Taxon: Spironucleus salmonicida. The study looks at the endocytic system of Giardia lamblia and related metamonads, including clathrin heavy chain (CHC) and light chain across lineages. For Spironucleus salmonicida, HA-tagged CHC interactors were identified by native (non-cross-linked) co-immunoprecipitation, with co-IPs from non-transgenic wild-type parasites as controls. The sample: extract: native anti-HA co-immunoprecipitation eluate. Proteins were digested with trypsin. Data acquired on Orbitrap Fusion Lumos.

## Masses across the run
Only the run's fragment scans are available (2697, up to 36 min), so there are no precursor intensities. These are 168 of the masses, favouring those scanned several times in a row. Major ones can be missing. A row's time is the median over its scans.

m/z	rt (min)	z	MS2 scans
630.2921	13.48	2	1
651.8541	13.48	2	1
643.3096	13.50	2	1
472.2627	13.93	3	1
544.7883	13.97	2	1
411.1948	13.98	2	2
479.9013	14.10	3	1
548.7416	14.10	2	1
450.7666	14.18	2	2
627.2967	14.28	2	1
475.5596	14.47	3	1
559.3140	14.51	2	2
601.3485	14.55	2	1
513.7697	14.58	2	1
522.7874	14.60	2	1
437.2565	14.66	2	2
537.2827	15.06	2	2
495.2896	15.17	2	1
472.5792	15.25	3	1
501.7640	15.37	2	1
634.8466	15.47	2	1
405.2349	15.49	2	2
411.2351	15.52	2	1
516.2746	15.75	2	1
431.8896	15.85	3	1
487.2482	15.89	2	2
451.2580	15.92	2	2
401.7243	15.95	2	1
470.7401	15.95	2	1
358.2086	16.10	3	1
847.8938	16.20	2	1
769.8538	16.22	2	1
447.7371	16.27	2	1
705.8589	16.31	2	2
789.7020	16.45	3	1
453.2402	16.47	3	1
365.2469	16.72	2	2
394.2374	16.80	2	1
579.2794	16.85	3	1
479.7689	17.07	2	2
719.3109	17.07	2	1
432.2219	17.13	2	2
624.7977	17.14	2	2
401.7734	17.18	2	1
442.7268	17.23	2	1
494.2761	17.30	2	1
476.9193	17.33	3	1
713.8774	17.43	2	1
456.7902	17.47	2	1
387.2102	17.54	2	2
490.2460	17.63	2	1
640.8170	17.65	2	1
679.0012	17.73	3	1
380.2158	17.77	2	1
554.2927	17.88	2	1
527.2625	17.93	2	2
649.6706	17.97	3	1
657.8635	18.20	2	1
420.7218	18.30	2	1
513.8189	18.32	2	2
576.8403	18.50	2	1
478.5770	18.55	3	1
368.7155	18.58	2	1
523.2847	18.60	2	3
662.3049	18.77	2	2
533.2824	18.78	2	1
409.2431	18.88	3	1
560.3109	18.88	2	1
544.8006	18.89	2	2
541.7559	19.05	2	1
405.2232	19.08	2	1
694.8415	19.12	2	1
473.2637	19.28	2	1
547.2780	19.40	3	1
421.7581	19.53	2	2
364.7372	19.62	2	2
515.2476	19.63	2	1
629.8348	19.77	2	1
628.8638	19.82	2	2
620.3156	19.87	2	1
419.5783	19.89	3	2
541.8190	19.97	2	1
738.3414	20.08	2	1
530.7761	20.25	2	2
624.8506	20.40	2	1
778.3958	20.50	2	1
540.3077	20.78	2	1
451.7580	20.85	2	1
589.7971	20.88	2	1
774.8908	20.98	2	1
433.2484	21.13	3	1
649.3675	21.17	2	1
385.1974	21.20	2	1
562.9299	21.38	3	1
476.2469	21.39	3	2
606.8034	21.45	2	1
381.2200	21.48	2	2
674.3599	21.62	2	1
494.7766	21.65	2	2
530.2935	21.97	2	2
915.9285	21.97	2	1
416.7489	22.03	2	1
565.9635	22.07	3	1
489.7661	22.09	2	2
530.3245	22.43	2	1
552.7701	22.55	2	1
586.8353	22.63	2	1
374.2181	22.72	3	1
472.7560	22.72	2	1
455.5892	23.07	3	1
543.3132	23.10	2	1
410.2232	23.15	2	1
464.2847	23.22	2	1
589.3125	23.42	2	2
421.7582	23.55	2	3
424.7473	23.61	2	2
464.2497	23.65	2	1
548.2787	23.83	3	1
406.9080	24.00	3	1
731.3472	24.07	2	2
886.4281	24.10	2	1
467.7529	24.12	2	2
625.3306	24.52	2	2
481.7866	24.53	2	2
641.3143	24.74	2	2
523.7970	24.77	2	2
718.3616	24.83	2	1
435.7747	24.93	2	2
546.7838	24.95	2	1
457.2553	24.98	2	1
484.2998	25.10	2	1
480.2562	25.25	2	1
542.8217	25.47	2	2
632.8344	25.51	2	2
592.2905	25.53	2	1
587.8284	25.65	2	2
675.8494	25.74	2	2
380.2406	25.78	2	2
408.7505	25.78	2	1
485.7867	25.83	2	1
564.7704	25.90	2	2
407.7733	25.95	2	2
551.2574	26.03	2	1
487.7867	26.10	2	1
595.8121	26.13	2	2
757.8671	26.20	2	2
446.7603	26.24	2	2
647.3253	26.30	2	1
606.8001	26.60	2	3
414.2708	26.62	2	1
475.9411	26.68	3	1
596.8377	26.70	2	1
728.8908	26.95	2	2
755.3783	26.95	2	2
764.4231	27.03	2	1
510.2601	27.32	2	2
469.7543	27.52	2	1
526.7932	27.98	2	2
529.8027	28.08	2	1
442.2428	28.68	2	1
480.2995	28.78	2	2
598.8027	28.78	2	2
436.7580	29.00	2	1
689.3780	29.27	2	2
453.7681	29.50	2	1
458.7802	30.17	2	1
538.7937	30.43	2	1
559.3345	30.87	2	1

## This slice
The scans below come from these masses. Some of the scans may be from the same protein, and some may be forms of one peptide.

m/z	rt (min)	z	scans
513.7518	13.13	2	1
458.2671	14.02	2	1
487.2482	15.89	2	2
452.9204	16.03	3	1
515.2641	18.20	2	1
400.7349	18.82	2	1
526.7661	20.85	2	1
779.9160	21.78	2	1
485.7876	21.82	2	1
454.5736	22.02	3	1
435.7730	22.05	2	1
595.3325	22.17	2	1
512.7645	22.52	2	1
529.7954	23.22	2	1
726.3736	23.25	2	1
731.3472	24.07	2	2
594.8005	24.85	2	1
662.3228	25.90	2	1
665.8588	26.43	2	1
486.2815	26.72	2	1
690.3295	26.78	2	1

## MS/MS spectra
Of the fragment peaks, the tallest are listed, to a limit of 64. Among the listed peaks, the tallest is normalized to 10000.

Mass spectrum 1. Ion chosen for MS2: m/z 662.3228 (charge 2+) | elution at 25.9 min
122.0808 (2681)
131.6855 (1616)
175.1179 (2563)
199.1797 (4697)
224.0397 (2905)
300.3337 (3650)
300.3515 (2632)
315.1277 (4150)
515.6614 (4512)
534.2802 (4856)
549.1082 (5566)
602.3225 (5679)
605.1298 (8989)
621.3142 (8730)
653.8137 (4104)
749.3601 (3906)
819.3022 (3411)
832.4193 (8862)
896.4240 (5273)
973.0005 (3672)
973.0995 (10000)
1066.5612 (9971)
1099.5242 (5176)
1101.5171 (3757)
Best match: QGEIFM[Oxidation]LENAR (prob. 0.99)
Protein: Phosphoglycerate kinase (SS50377_11033, V6LVR5)
Assigned peaks:
175.12 y(1)
602.32 y(5)
749.36 y(6)
896.42 y(7)
315.13 b(3)

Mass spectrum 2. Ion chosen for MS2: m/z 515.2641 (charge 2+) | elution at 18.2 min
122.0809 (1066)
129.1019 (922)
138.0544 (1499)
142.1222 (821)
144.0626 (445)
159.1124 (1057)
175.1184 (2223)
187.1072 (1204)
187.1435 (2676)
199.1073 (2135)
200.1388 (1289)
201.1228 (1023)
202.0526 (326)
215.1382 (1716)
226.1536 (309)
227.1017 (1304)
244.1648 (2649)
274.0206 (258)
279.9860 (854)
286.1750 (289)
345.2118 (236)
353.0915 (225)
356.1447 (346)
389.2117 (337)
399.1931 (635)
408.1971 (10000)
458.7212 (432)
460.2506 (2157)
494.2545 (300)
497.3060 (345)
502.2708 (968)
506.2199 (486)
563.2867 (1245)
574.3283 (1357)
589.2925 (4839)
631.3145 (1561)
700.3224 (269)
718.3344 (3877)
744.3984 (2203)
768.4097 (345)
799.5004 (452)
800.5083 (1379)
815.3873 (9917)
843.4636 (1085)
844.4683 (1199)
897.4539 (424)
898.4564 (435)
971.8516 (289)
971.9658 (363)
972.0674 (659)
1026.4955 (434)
Best match: ITPEEAVDR (prob. 0.99)
Protein: Uncharacterized protein (SS50377_15706, V6LJ77)
Assigned peaks:
175.12 y(1)
389.21 y(3)
460.25 y(4)
589.29 y(5)
718.33 y(6)
815.39 y(7)
408.20 y(7)++
458.72 y(8)++
215.14 b(2)
700.32 y(6)-H2O
399.19 y(7)-H2O++
187.14 a(2)
199.11 int(TP)
227.10 int(PE)
356.14 int(PEE)

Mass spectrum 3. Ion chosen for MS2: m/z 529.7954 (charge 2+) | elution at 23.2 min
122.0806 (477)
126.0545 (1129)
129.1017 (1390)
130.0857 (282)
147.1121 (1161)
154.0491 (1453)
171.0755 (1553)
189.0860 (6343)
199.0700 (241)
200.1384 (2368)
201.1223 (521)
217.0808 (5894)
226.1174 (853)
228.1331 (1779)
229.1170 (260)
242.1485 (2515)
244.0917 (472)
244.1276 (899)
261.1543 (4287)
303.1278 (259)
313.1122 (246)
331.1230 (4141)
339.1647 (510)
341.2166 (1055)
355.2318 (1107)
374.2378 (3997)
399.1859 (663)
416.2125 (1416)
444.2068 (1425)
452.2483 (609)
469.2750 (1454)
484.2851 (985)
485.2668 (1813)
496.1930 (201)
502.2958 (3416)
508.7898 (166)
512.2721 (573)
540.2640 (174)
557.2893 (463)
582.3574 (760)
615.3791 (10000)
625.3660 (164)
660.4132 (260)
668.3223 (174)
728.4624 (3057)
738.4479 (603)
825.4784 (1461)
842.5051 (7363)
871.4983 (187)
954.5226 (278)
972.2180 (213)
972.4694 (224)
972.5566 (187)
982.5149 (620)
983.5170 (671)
Best match: SENILQINK (prob. 0.99)
Protein: Uncharacterized protein (SS50377_12404, V6M2F0)
Assigned peaks:
147.11 y(1)
261.15 y(2)
374.24 y(3)
502.30 y(4)
615.38 y(5)
728.46 y(6)
842.51 y(7)
217.08 b(2)
331.12 b(3)
444.21 b(4)
557.29 b(5)
129.10 y(1)-H2O
130.09 y(1)-NH3
244.13 y(2)-NH3
484.29 y(4)-H2O
485.27 y(4)-NH3
825.48 y(7)-NH3
954.52 y(8)-NH3
199.07 b(2)-H2O
313.11 b(3)-H2O
540.26 b(5)-NH3
668.32 b(6)-NH3
189.09 a(2)
303.13 a(3)
416.21 a(4)
200.14 int(NI-CO)
228.13 int(NI)
242.15 int(LQ)
244.09 int(EN)
341.22 int(NIL)
355.23 int(ILQ)
469.28 int(NILQ)

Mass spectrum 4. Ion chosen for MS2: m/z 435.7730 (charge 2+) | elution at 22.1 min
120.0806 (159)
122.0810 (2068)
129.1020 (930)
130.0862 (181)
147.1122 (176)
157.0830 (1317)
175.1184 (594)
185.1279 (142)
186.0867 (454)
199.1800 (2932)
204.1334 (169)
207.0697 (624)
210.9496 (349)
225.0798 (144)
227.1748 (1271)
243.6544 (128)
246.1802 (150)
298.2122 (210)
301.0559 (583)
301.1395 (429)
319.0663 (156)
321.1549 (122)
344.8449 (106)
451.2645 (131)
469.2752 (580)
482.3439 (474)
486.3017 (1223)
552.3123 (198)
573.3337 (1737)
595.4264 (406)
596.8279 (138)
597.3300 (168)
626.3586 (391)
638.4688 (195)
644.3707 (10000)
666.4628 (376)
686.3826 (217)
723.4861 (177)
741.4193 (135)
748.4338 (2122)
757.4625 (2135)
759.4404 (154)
Best match: ILASPTLR (prob. 0.98)
Protein: Threonine dehydratase (SS50377_22106, A0A9P8S100)
Assigned peaks:
175.12 y(1)
486.30 y(4)
243.65 y(4)++
573.33 y(5)
644.37 y(6)
227.17 b(2)
298.21 b(3)
469.28 y(4)-NH3
626.36 y(6)-H2O
199.18 a(2)
185.13 int(LA)
Likely interfering peptide: RLIVLAGK (2+), giving y(1) 147.11, y(2) 204.13, b(4) 482.34, b(5) 595.43, b(6) 666.46, b(7) 723.49

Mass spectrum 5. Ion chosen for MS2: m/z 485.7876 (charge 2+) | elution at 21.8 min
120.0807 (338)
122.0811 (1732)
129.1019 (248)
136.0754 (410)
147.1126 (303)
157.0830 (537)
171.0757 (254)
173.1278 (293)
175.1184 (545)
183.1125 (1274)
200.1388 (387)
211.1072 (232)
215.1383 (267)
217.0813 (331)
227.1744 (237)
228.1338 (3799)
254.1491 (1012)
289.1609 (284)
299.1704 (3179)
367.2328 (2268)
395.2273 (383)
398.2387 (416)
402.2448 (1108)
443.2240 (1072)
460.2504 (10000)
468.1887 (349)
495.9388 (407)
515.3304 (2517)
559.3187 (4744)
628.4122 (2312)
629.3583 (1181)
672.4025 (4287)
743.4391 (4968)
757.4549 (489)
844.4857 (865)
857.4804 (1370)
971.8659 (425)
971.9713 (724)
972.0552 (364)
Best match: LNALVPTSR (prob. 0.99)
Protein: asparagine--tRNA ligase (SS50377_19020, V6LAQ9)
Assigned peaks:
175.12 y(1)
460.25 y(4)
559.32 y(5)
672.40 y(6)
743.44 y(7)
857.48 y(8)
228.13 b(2)
299.17 b(3)
443.22 y(4)-NH3
211.11 b(2)-NH3
395.23 b(4)-NH3
200.14 a(2)
398.24 int(NALV)

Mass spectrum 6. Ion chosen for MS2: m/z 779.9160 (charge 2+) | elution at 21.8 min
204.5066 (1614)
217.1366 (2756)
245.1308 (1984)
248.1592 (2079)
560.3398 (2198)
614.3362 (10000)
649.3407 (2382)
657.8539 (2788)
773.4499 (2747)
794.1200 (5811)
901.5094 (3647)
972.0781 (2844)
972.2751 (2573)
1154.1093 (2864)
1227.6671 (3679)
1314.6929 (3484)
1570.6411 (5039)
Best match: IMSPTQQNVQAITK (prob. 0.90)
Protein: Uncharacterized protein (SS50377_15706, V6LJ77)
Assigned peaks:
248.16 y(2)
560.34 y(5)
773.45 y(7)
901.51 y(8)
1227.67 y(11)
614.34 y(11)++
1314.69 y(12)
657.85 y(12)++
245.13 b(2)
649.34 y(12)-NH3++
217.14 a(2)

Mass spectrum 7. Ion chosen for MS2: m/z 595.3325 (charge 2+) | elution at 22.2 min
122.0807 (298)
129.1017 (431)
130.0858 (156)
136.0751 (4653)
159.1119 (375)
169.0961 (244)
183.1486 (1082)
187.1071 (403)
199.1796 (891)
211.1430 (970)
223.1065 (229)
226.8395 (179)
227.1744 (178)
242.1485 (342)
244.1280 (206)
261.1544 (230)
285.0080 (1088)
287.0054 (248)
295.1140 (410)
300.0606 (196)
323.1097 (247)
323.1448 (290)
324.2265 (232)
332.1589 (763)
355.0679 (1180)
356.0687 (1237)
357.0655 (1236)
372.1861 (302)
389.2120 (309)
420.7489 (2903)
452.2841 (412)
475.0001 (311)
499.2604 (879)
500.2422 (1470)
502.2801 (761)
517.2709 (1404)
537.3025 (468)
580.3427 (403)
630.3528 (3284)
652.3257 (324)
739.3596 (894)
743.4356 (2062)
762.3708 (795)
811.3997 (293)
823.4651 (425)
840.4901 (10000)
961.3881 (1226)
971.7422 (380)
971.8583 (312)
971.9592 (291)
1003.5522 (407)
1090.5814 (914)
Best match: VSYPIIQQNK (prob. 0.99)
Protein: Uncharacterized protein (SS50377_15706, V6LJ77)
Assigned peaks:
261.15 y(2)
389.21 y(3)
517.27 y(4)
630.35 y(5)
743.44 y(6)
840.49 y(7)
420.75 y(7)++
1003.55 y(8)
502.28 y(8)++
1090.58 y(9)
187.11 b(2)
129.10 y(1)-H2O
130.09 y(1)-NH3
244.13 y(2)-NH3
372.19 y(3)-NH3
499.26 y(4)-H2O
500.24 y(4)-NH3
823.47 y(7)-NH3
169.10 b(2)-H2O
332.16 b(3)-H2O
159.11 a(2)
183.15 int(PI-CO)
199.18 int(II-CO)
211.14 int(PI)
227.17 int(II)
242.15 int(IQ)
324.23 int(PII)
452.28 int(PIIQ)
580.34 int(PIIQQ)
136.08 Y immonium

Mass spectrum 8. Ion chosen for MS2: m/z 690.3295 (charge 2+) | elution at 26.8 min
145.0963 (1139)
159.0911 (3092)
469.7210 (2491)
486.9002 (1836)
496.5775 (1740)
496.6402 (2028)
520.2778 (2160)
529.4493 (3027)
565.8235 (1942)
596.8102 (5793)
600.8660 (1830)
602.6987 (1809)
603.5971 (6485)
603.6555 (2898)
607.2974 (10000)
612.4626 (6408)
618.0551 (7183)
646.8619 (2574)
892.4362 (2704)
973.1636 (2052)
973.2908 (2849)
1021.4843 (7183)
Best match: TAWEDSAVLMEK (prob. 0.90)
Protein: CEP76/DRC7 peptidase-like domain-containing protein (SS50377_23263, A0A9P8LX51)
Assigned peaks:
520.28 y(4)
892.44 y(8)
1021.48 y(9)
145.10 a(2)
159.09 W immonium

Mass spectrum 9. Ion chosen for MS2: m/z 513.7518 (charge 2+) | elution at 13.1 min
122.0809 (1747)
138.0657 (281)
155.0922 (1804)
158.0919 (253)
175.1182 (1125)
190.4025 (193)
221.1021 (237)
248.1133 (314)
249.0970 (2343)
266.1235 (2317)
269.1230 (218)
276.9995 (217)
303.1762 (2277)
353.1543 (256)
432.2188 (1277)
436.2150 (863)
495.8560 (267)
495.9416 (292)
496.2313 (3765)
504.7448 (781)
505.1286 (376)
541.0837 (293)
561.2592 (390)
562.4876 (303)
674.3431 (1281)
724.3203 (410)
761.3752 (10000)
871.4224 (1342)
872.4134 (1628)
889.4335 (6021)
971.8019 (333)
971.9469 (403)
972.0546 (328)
Best match: HQSLEEQR (prob. 0.99)
Protein: Uncharacterized protein (SS50377_12404, V6M2F0)
Assigned peaks:
175.12 y(1)
303.18 y(2)
432.22 y(3)
561.26 y(4)
674.34 y(5)
761.38 y(6)
889.43 y(7)
266.12 b(2)
353.15 b(3)
724.32 b(6)
158.09 y(1)-NH3
871.42 y(7)-H2O
872.41 y(7)-NH3
436.22 y(7)-H2O++
248.11 b(2)-H2O
249.10 b(2)-NH3
504.74 precursor-H2O++

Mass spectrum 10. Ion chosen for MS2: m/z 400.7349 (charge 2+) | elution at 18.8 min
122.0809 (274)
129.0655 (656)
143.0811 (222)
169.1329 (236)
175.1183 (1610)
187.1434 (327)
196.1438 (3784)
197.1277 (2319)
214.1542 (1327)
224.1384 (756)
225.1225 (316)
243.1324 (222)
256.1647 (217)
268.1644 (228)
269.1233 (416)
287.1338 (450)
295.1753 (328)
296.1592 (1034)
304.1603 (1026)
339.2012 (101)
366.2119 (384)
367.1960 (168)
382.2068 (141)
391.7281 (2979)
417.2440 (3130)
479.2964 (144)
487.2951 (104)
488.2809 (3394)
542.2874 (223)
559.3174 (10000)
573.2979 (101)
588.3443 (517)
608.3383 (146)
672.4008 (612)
Best match: QIAALER (prob. 0.99)
Protein: Uncharacterized protein (SS50377_12404, V6M2F0)
Assigned peaks:
175.12 y(1)
304.16 y(2)
417.24 y(3)
488.28 y(4)
559.32 y(5)
672.40 y(6)
287.13 y(2)-NH3
542.29 y(5)-NH3
224.14 b(2)-H2O
225.12 b(2)-NH3
295.18 b(3)-H2O
296.16 b(3)-NH3
366.21 b(4)-H2O
367.20 b(4)-NH3
479.30 b(5)-H2O
608.34 b(6)-H2O
214.15 a(2)
391.73 precursor-H2O++
143.08 int(AA)
243.13 int(LE)
256.16 int(IAA)

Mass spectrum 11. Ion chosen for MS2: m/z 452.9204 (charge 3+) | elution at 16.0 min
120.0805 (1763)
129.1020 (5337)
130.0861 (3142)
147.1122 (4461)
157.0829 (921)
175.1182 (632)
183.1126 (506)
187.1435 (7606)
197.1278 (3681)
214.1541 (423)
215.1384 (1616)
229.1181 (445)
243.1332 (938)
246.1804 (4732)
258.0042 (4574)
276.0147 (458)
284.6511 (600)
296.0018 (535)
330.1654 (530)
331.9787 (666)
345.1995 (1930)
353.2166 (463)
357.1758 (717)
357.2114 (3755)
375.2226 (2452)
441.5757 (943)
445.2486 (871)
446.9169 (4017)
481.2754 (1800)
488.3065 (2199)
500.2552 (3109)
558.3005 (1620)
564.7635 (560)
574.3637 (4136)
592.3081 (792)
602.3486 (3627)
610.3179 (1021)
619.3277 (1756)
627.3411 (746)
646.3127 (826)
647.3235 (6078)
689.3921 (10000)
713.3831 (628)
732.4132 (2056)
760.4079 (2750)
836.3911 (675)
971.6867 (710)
Best match: QLKQEQNIEVK (prob. 0.99)
Protein: Uncharacterized protein (SS50377_12404, V6M2F0)
Assigned peaks:
147.11 y(1)
246.18 y(2)
375.22 y(3)
488.31 y(4)
602.35 y(5)
558.30 y(9)++
627.34 b(5)
129.10 y(1)-H2O
130.09 y(1)-NH3
357.21 y(3)-H2O
713.38 y(6)-NH3
353.22 b(3)-NH3
481.28 b(4)-NH3
610.32 b(5)-NH3
214.15 a(2)
446.92 precursor-H2O+++
357.18 int(NIE)

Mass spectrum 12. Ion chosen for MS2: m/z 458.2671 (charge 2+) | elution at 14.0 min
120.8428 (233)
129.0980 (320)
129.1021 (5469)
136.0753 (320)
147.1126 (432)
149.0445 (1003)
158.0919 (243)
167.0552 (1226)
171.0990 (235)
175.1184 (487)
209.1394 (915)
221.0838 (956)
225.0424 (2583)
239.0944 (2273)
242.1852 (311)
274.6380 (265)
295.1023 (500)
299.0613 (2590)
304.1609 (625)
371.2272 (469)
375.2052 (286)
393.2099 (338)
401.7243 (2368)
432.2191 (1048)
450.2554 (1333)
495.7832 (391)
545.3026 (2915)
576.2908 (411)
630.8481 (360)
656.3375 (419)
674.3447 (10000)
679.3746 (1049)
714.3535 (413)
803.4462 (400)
Best match: LKEIQER (prob. 0.90)
Assigned peaks:
175.12 y(1)
304.16 y(2)
432.22 y(3)
545.30 y(4)
674.34 y(5)
401.72 y(6)++
242.19 b(2)
371.23 b(3)
158.09 y(1)-NH3
656.34 y(5)-H2O
393.21 y(6)-NH3++

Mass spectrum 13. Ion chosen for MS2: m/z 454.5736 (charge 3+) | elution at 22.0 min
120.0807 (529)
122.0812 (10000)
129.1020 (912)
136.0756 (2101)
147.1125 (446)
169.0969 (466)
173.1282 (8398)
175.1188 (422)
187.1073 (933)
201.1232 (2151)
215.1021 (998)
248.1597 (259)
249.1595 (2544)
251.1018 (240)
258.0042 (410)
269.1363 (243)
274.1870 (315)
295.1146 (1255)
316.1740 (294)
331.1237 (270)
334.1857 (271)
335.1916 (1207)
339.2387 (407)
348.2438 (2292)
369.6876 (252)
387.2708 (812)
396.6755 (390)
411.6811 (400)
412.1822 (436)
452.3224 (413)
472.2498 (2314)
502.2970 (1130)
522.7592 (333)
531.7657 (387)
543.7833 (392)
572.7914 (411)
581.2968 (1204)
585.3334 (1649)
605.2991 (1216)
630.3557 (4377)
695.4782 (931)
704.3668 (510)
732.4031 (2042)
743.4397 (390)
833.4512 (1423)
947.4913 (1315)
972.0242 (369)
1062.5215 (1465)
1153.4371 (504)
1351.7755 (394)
Best match: TVVDNTFLHSTK (prob. 0.99)
Protein: non-specific serine/threonine protein kinase (SS50377_16642, V6LGB6)
Assigned peaks:
147.11 y(1)
248.16 y(2)
335.19 y(3)
472.25 y(4)
585.33 y(5)
732.40 y(6)
833.45 y(7)
947.49 y(8)
1062.52 y(9)
531.77 y(9)++
581.30 y(10)++
201.12 b(2)
129.10 y(1)-H2O
522.76 y(9)-H2O++
173.13 a(2)
187.11 int(VD-CO)
215.10 int(VD)
331.12 int(DNT)
120.08 F immonium

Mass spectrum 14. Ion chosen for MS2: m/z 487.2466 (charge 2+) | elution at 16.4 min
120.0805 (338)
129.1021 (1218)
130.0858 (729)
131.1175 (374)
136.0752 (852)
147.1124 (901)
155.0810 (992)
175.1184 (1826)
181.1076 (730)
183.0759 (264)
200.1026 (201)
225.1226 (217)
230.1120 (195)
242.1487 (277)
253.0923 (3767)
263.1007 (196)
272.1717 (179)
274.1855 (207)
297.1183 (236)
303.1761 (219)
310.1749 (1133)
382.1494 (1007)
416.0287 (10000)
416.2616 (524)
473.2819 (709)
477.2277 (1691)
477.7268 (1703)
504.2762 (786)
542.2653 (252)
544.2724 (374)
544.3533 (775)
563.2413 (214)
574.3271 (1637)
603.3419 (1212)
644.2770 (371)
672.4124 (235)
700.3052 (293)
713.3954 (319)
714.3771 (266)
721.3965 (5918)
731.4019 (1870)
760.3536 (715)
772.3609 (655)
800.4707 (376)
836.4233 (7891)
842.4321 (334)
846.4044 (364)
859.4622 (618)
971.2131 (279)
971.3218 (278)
Best match: HDFTQAVR (prob. 0.99)
Protein: Threonine dehydratase (SS50377_22106, A0A9P8S100)
Assigned peaks:
175.12 y(1)
274.19 y(2)
473.28 y(4)
574.33 y(5)
721.40 y(6)
836.42 y(7)
253.09 b(2)
700.31 b(6)
382.15 b(3)-H2O
200.10 int(QA)
230.11 int(TQ)
263.10 int(DF)
120.08 F immonium

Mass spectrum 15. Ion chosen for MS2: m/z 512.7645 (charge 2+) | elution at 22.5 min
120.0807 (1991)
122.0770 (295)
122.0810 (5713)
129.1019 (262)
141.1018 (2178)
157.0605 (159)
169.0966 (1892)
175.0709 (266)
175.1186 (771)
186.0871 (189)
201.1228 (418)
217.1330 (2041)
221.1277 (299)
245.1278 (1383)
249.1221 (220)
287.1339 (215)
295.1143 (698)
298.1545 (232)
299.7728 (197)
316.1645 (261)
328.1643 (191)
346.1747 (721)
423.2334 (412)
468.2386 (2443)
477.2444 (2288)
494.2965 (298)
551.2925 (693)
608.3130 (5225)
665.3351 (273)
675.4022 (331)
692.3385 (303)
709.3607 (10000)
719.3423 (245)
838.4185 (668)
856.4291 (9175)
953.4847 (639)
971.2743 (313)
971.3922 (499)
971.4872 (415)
Best match: APFTGQFTR (prob. 0.99)
Protein: Threonine dehydratase (SS50377_22106, A0A9P8S100)
Assigned peaks:
175.12 y(1)
423.23 y(3)
551.29 y(4)
608.31 y(5)
709.36 y(6)
856.43 y(7)
953.48 y(8)
477.24 y(8)++
169.10 b(2)
316.16 b(3)
692.34 y(6)-NH3
346.17 y(6)-H2O++
838.42 y(7)-H2O
468.24 y(8)-H2O++
298.15 b(3)-H2O
141.10 a(2)
186.09 int(GQ)
217.13 int(PF-CO)
221.13 int(FT-CO)
245.13 int(PF)
249.12 int(FT)
287.13 int(TGQ)
120.08 F immonium

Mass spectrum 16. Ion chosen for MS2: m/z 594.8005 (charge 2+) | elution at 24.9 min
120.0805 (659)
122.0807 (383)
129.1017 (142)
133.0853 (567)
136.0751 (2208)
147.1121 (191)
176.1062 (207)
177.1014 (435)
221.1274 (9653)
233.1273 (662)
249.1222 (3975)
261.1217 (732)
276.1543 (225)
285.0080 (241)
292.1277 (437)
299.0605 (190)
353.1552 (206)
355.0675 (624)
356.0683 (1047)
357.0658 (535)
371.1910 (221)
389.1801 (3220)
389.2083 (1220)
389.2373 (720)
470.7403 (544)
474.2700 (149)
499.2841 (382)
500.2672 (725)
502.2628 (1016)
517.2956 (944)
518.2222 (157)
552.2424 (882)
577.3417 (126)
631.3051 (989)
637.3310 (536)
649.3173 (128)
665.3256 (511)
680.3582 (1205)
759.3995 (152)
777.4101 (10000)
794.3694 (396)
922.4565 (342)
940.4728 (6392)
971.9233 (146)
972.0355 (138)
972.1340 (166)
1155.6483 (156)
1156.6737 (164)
Best match: TFYPYQIEK (prob. 0.99)
Protein: Uncharacterized protein (SS50377_12404, V6M2F0)
Assigned peaks:
147.11 y(1)
276.15 y(2)
389.24 y(3)
517.30 y(4)
680.36 y(5)
777.41 y(6)
389.21 y(6)++
940.47 y(7)
470.74 y(7)++
249.12 b(2)
129.10 y(1)-H2O
499.28 y(4)-H2O
500.27 y(4)-NH3
759.40 y(6)-H2O
922.46 y(7)-H2O
221.13 a(2)
233.13 int(YP-CO)
261.12 int(YP)
292.13 int(YQ)
371.19 int(QIE)
389.18 int(PYQ)
502.26 int(PYQI)
552.24 int(YPYQ)
631.31 int(PYQIE)
120.08 F immonium
136.08 Y immonium

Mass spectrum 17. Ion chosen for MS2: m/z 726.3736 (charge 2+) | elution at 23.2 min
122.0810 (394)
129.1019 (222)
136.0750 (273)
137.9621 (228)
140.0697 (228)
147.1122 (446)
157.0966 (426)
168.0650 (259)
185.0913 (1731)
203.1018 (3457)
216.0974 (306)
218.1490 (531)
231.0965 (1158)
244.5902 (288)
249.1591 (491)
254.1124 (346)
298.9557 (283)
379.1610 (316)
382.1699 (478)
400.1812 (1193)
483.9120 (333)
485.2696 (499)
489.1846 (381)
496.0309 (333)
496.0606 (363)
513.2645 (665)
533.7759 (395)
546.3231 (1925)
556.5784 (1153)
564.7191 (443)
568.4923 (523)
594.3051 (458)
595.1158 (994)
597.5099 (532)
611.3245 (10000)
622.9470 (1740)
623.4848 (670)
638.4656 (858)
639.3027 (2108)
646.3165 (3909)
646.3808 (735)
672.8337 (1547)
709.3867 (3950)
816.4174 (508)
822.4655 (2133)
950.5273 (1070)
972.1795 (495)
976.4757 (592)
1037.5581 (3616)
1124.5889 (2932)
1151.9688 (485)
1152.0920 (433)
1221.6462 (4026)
Best match: TEPSSQIYSQLAK (prob. 0.99)
Protein: Uncharacterized protein (SS50377_15706, V6LJ77)
Assigned peaks:
147.11 y(1)
218.15 y(2)
546.32 y(5)
709.39 y(6)
822.47 y(7)
950.53 y(8)
1037.56 y(9)
1124.59 y(10)
1221.65 y(11)
611.32 y(11)++
231.10 b(2)
129.10 y(1)-H2O
203.10 a(2)
157.10 int(PS-CO)
185.09 int(PS)
216.10 int(SQ)
379.16 int(YSQ)
400.18 int(PSSQ)
513.26 int(PSSQI)
136.08 Y immonium

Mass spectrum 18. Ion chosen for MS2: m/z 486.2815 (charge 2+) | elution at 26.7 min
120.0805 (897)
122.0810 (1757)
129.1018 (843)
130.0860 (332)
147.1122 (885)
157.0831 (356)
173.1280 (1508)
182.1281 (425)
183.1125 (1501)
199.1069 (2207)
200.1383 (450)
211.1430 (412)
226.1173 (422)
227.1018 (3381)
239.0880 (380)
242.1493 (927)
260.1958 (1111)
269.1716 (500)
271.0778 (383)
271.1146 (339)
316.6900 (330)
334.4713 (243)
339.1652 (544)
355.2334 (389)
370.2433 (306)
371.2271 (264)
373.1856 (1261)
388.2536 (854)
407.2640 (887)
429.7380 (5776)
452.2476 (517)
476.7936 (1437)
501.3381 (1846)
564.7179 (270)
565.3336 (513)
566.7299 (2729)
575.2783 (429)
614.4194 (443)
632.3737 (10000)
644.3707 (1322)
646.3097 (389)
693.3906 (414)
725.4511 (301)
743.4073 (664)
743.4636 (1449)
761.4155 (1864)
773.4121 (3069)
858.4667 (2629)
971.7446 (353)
Best match: LPEPQFLK (prob. 0.99)
Protein: Uncharacterized protein (SS50377_12404, V6M2F0)
Assigned peaks:
147.11 y(1)
260.20 y(2)
407.26 y(3)
632.37 y(5)
316.69 y(5)++
761.42 y(6)
858.47 y(7)
429.74 y(7)++
211.14 b(2)
129.10 y(1)-H2O
130.09 y(1)-NH3
743.41 y(6)-H2O
199.11 int(PE-CO)
226.12 int(PQ)
227.10 int(PE)
373.19 int(PQF)
120.08 F immonium

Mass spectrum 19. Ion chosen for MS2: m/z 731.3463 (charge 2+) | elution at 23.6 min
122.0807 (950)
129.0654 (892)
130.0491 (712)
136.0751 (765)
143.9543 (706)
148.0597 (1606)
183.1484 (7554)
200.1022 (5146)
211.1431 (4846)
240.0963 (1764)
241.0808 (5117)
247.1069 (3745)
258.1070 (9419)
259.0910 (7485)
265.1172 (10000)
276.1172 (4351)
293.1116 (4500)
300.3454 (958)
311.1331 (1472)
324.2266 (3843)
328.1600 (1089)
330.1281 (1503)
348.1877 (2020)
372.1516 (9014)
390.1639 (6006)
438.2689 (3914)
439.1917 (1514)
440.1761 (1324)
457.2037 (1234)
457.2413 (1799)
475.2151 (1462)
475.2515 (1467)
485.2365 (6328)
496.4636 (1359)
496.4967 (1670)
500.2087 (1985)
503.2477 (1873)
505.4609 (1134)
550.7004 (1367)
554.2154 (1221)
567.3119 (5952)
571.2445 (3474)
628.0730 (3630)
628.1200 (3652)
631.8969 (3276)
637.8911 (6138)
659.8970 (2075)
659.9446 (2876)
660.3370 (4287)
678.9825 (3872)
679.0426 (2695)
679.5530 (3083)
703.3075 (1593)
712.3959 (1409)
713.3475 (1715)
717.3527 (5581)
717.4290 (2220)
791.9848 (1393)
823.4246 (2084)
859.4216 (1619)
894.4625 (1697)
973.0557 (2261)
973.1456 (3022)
Best match: EYPIINEQQAQE (prob. 0.99)
Protein: Uncharacterized protein (SS50377_12404, V6M2F0)
Assigned peaks:
148.06 y(1)
276.12 y(2)
475.22 y(4)
293.11 b(2)
390.16 b(3)
503.25 b(4)
859.42 b(7)
130.05 y(1)-H2O
258.11 y(2)-H2O
259.09 y(2)-NH3
330.13 y(3)-NH3
457.20 y(4)-H2O
372.15 b(3)-H2O
485.24 b(4)-H2O
713.35 b(6)-NH3
265.12 a(2)
475.25 a(4)
324.23 int(PII)
328.16 int(QQA)
438.27 int(PIIN)
500.21 int(NEQQ)
567.31 int(PIINE)
136.08 Y immonium

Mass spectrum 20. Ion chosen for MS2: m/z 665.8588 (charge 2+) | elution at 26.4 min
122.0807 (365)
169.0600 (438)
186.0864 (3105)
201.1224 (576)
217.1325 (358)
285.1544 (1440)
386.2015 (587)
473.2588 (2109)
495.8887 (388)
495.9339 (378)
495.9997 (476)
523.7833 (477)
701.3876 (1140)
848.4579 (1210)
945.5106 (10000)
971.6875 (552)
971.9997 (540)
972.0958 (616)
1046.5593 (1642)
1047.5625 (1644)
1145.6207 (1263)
Best match: GQVTPFGQVIER (prob. 0.90)
Protein: non-specific serine/threonine protein kinase (SS50377_14401, V6LQ33)
Assigned peaks:
701.39 y(6)
848.46 y(7)
945.51 y(8)
473.26 y(8)++
1046.56 y(9)
523.78 y(9)++
1145.62 y(10)
186.09 b(2)
285.15 b(3)
386.20 b(4)
169.06 b(2)-NH3
201.12 int(VT)
1047.56 y(9) isotope

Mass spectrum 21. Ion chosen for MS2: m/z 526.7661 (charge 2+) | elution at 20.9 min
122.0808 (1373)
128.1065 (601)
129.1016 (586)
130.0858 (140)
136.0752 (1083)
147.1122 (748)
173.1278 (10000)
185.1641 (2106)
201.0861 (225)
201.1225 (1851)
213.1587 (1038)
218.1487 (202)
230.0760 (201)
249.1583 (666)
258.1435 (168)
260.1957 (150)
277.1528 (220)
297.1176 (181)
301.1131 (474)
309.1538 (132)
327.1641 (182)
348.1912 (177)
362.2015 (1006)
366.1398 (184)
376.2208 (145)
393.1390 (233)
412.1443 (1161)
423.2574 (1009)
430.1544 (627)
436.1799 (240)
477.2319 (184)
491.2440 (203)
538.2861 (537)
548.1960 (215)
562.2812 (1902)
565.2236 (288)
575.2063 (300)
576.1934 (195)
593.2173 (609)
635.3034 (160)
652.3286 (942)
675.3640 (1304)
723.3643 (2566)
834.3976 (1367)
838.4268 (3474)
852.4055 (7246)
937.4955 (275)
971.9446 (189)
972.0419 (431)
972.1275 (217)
Best match: SIEANDYIK (prob. 0.99)
Protein: Uncharacterized protein (SS50377_12404, V6M2F0)
Assigned peaks:
147.11 y(1)
260.20 y(2)
423.26 y(3)
538.29 y(4)
652.33 y(5)
723.36 y(6)
852.41 y(7)
201.12 b(2)
129.10 y(1)-H2O
130.09 y(1)-NH3
635.30 y(5)-NH3
834.40 y(7)-H2O
173.13 a(2)
201.09 int(EA)
230.08 int(ND)
249.16 int(YI-CO)
277.15 int(YI)
301.11 int(AND)
393.14 int(NDY)
430.15 int(EAND)
136.08 Y immonium
Likely interfering peptide: IVYLAESQK (2+), giving b(2) 213.16, y(3) 362.20, b(3) 376.22, y(4) 491.24, y(5) 562.28, y(6) 675.36, y(7) 838.43, y(8) 937.50

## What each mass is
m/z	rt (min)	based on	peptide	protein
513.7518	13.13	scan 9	HQSLEEQR	Uncharacterized protein (V6M2F0)
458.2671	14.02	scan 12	LKEIQER	-
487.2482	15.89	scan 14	HDFTQAVR	Threonine dehydratase (A0A9P8S100)
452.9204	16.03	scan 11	QLKQEQNIEVK	Uncharacterized protein (V6M2F0)
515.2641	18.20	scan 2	ITPEEAVDR	Uncharacterized protein (V6LJ77)
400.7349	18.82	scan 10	QIAALER	Uncharacterized protein (V6M2F0)
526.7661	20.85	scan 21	SIEANDYIK	Uncharacterized protein (V6M2F0)
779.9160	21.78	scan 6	IMSPTQQNVQAITK	Uncharacterized protein (V6LJ77)
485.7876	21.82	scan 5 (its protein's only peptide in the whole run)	LNALVPTSR	asparagine--tRNA ligase (V6LAQ9) (rests on one peptide)
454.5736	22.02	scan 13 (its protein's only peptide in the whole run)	TVVDNTFLHSTK	non-specific serine/threonine protein kinase (V6LGB6) (rests on one peptide)
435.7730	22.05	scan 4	ILASPTLR	Threonine dehydratase (A0A9P8S100)
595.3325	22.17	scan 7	VSYPIIQQNK	Uncharacterized protein (V6LJ77)
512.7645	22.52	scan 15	APFTGQFTR	Threonine dehydratase (A0A9P8S100)
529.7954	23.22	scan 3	SENILQINK	Uncharacterized protein (V6M2F0)
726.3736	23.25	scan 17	TEPSSQIYSQLAK	Uncharacterized protein (V6LJ77)
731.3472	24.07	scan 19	EYPIINEQQAQE	Uncharacterized protein (V6M2F0)
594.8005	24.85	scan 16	TFYPYQIEK	Uncharacterized protein (V6M2F0)
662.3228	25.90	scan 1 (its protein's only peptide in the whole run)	QGEIFM[Oxidation]LENAR	Phosphoglycerate kinase (V6LVR5) (rests on one peptide)
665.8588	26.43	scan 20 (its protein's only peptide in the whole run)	GQVTPFGQVIER	non-specific serine/threonine protein kinase (V6LQ33) (rests on one peptide)
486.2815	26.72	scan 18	LPEPQFLK	Uncharacterized protein (V6M2F0)
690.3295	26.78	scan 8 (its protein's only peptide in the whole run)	TAWEDSAVLMEK	CEP76/DRC7 peptidase-like domain-containing protein (A0A9P8LX51) (rests on one peptide)

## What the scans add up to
- Scans 2, 6, 7 and 17: 4 peptides of Uncharacterized protein (SS50377_15706, V6LJ77). These scans cover residues 302-310, 591-600, 786-798 and 985-998 of its 1066 residues.
- Scans 3, 9, 10, 11, 16, 18, 19 and 21: 8 peptides of Uncharacterized protein (SS50377_12404, V6M2F0). These scans cover residues 38-53, 78-84, 268-278, 726-734, 832-840, 983-991 and 1006-1017 of its 1017 residues.
- Scans 4, 14 and 15: 3 peptides of Threonine dehydratase (SS50377_22106, A0A9P8S100). These scans cover residues 43-50, 107-115 and 154-161 of its 854 residues.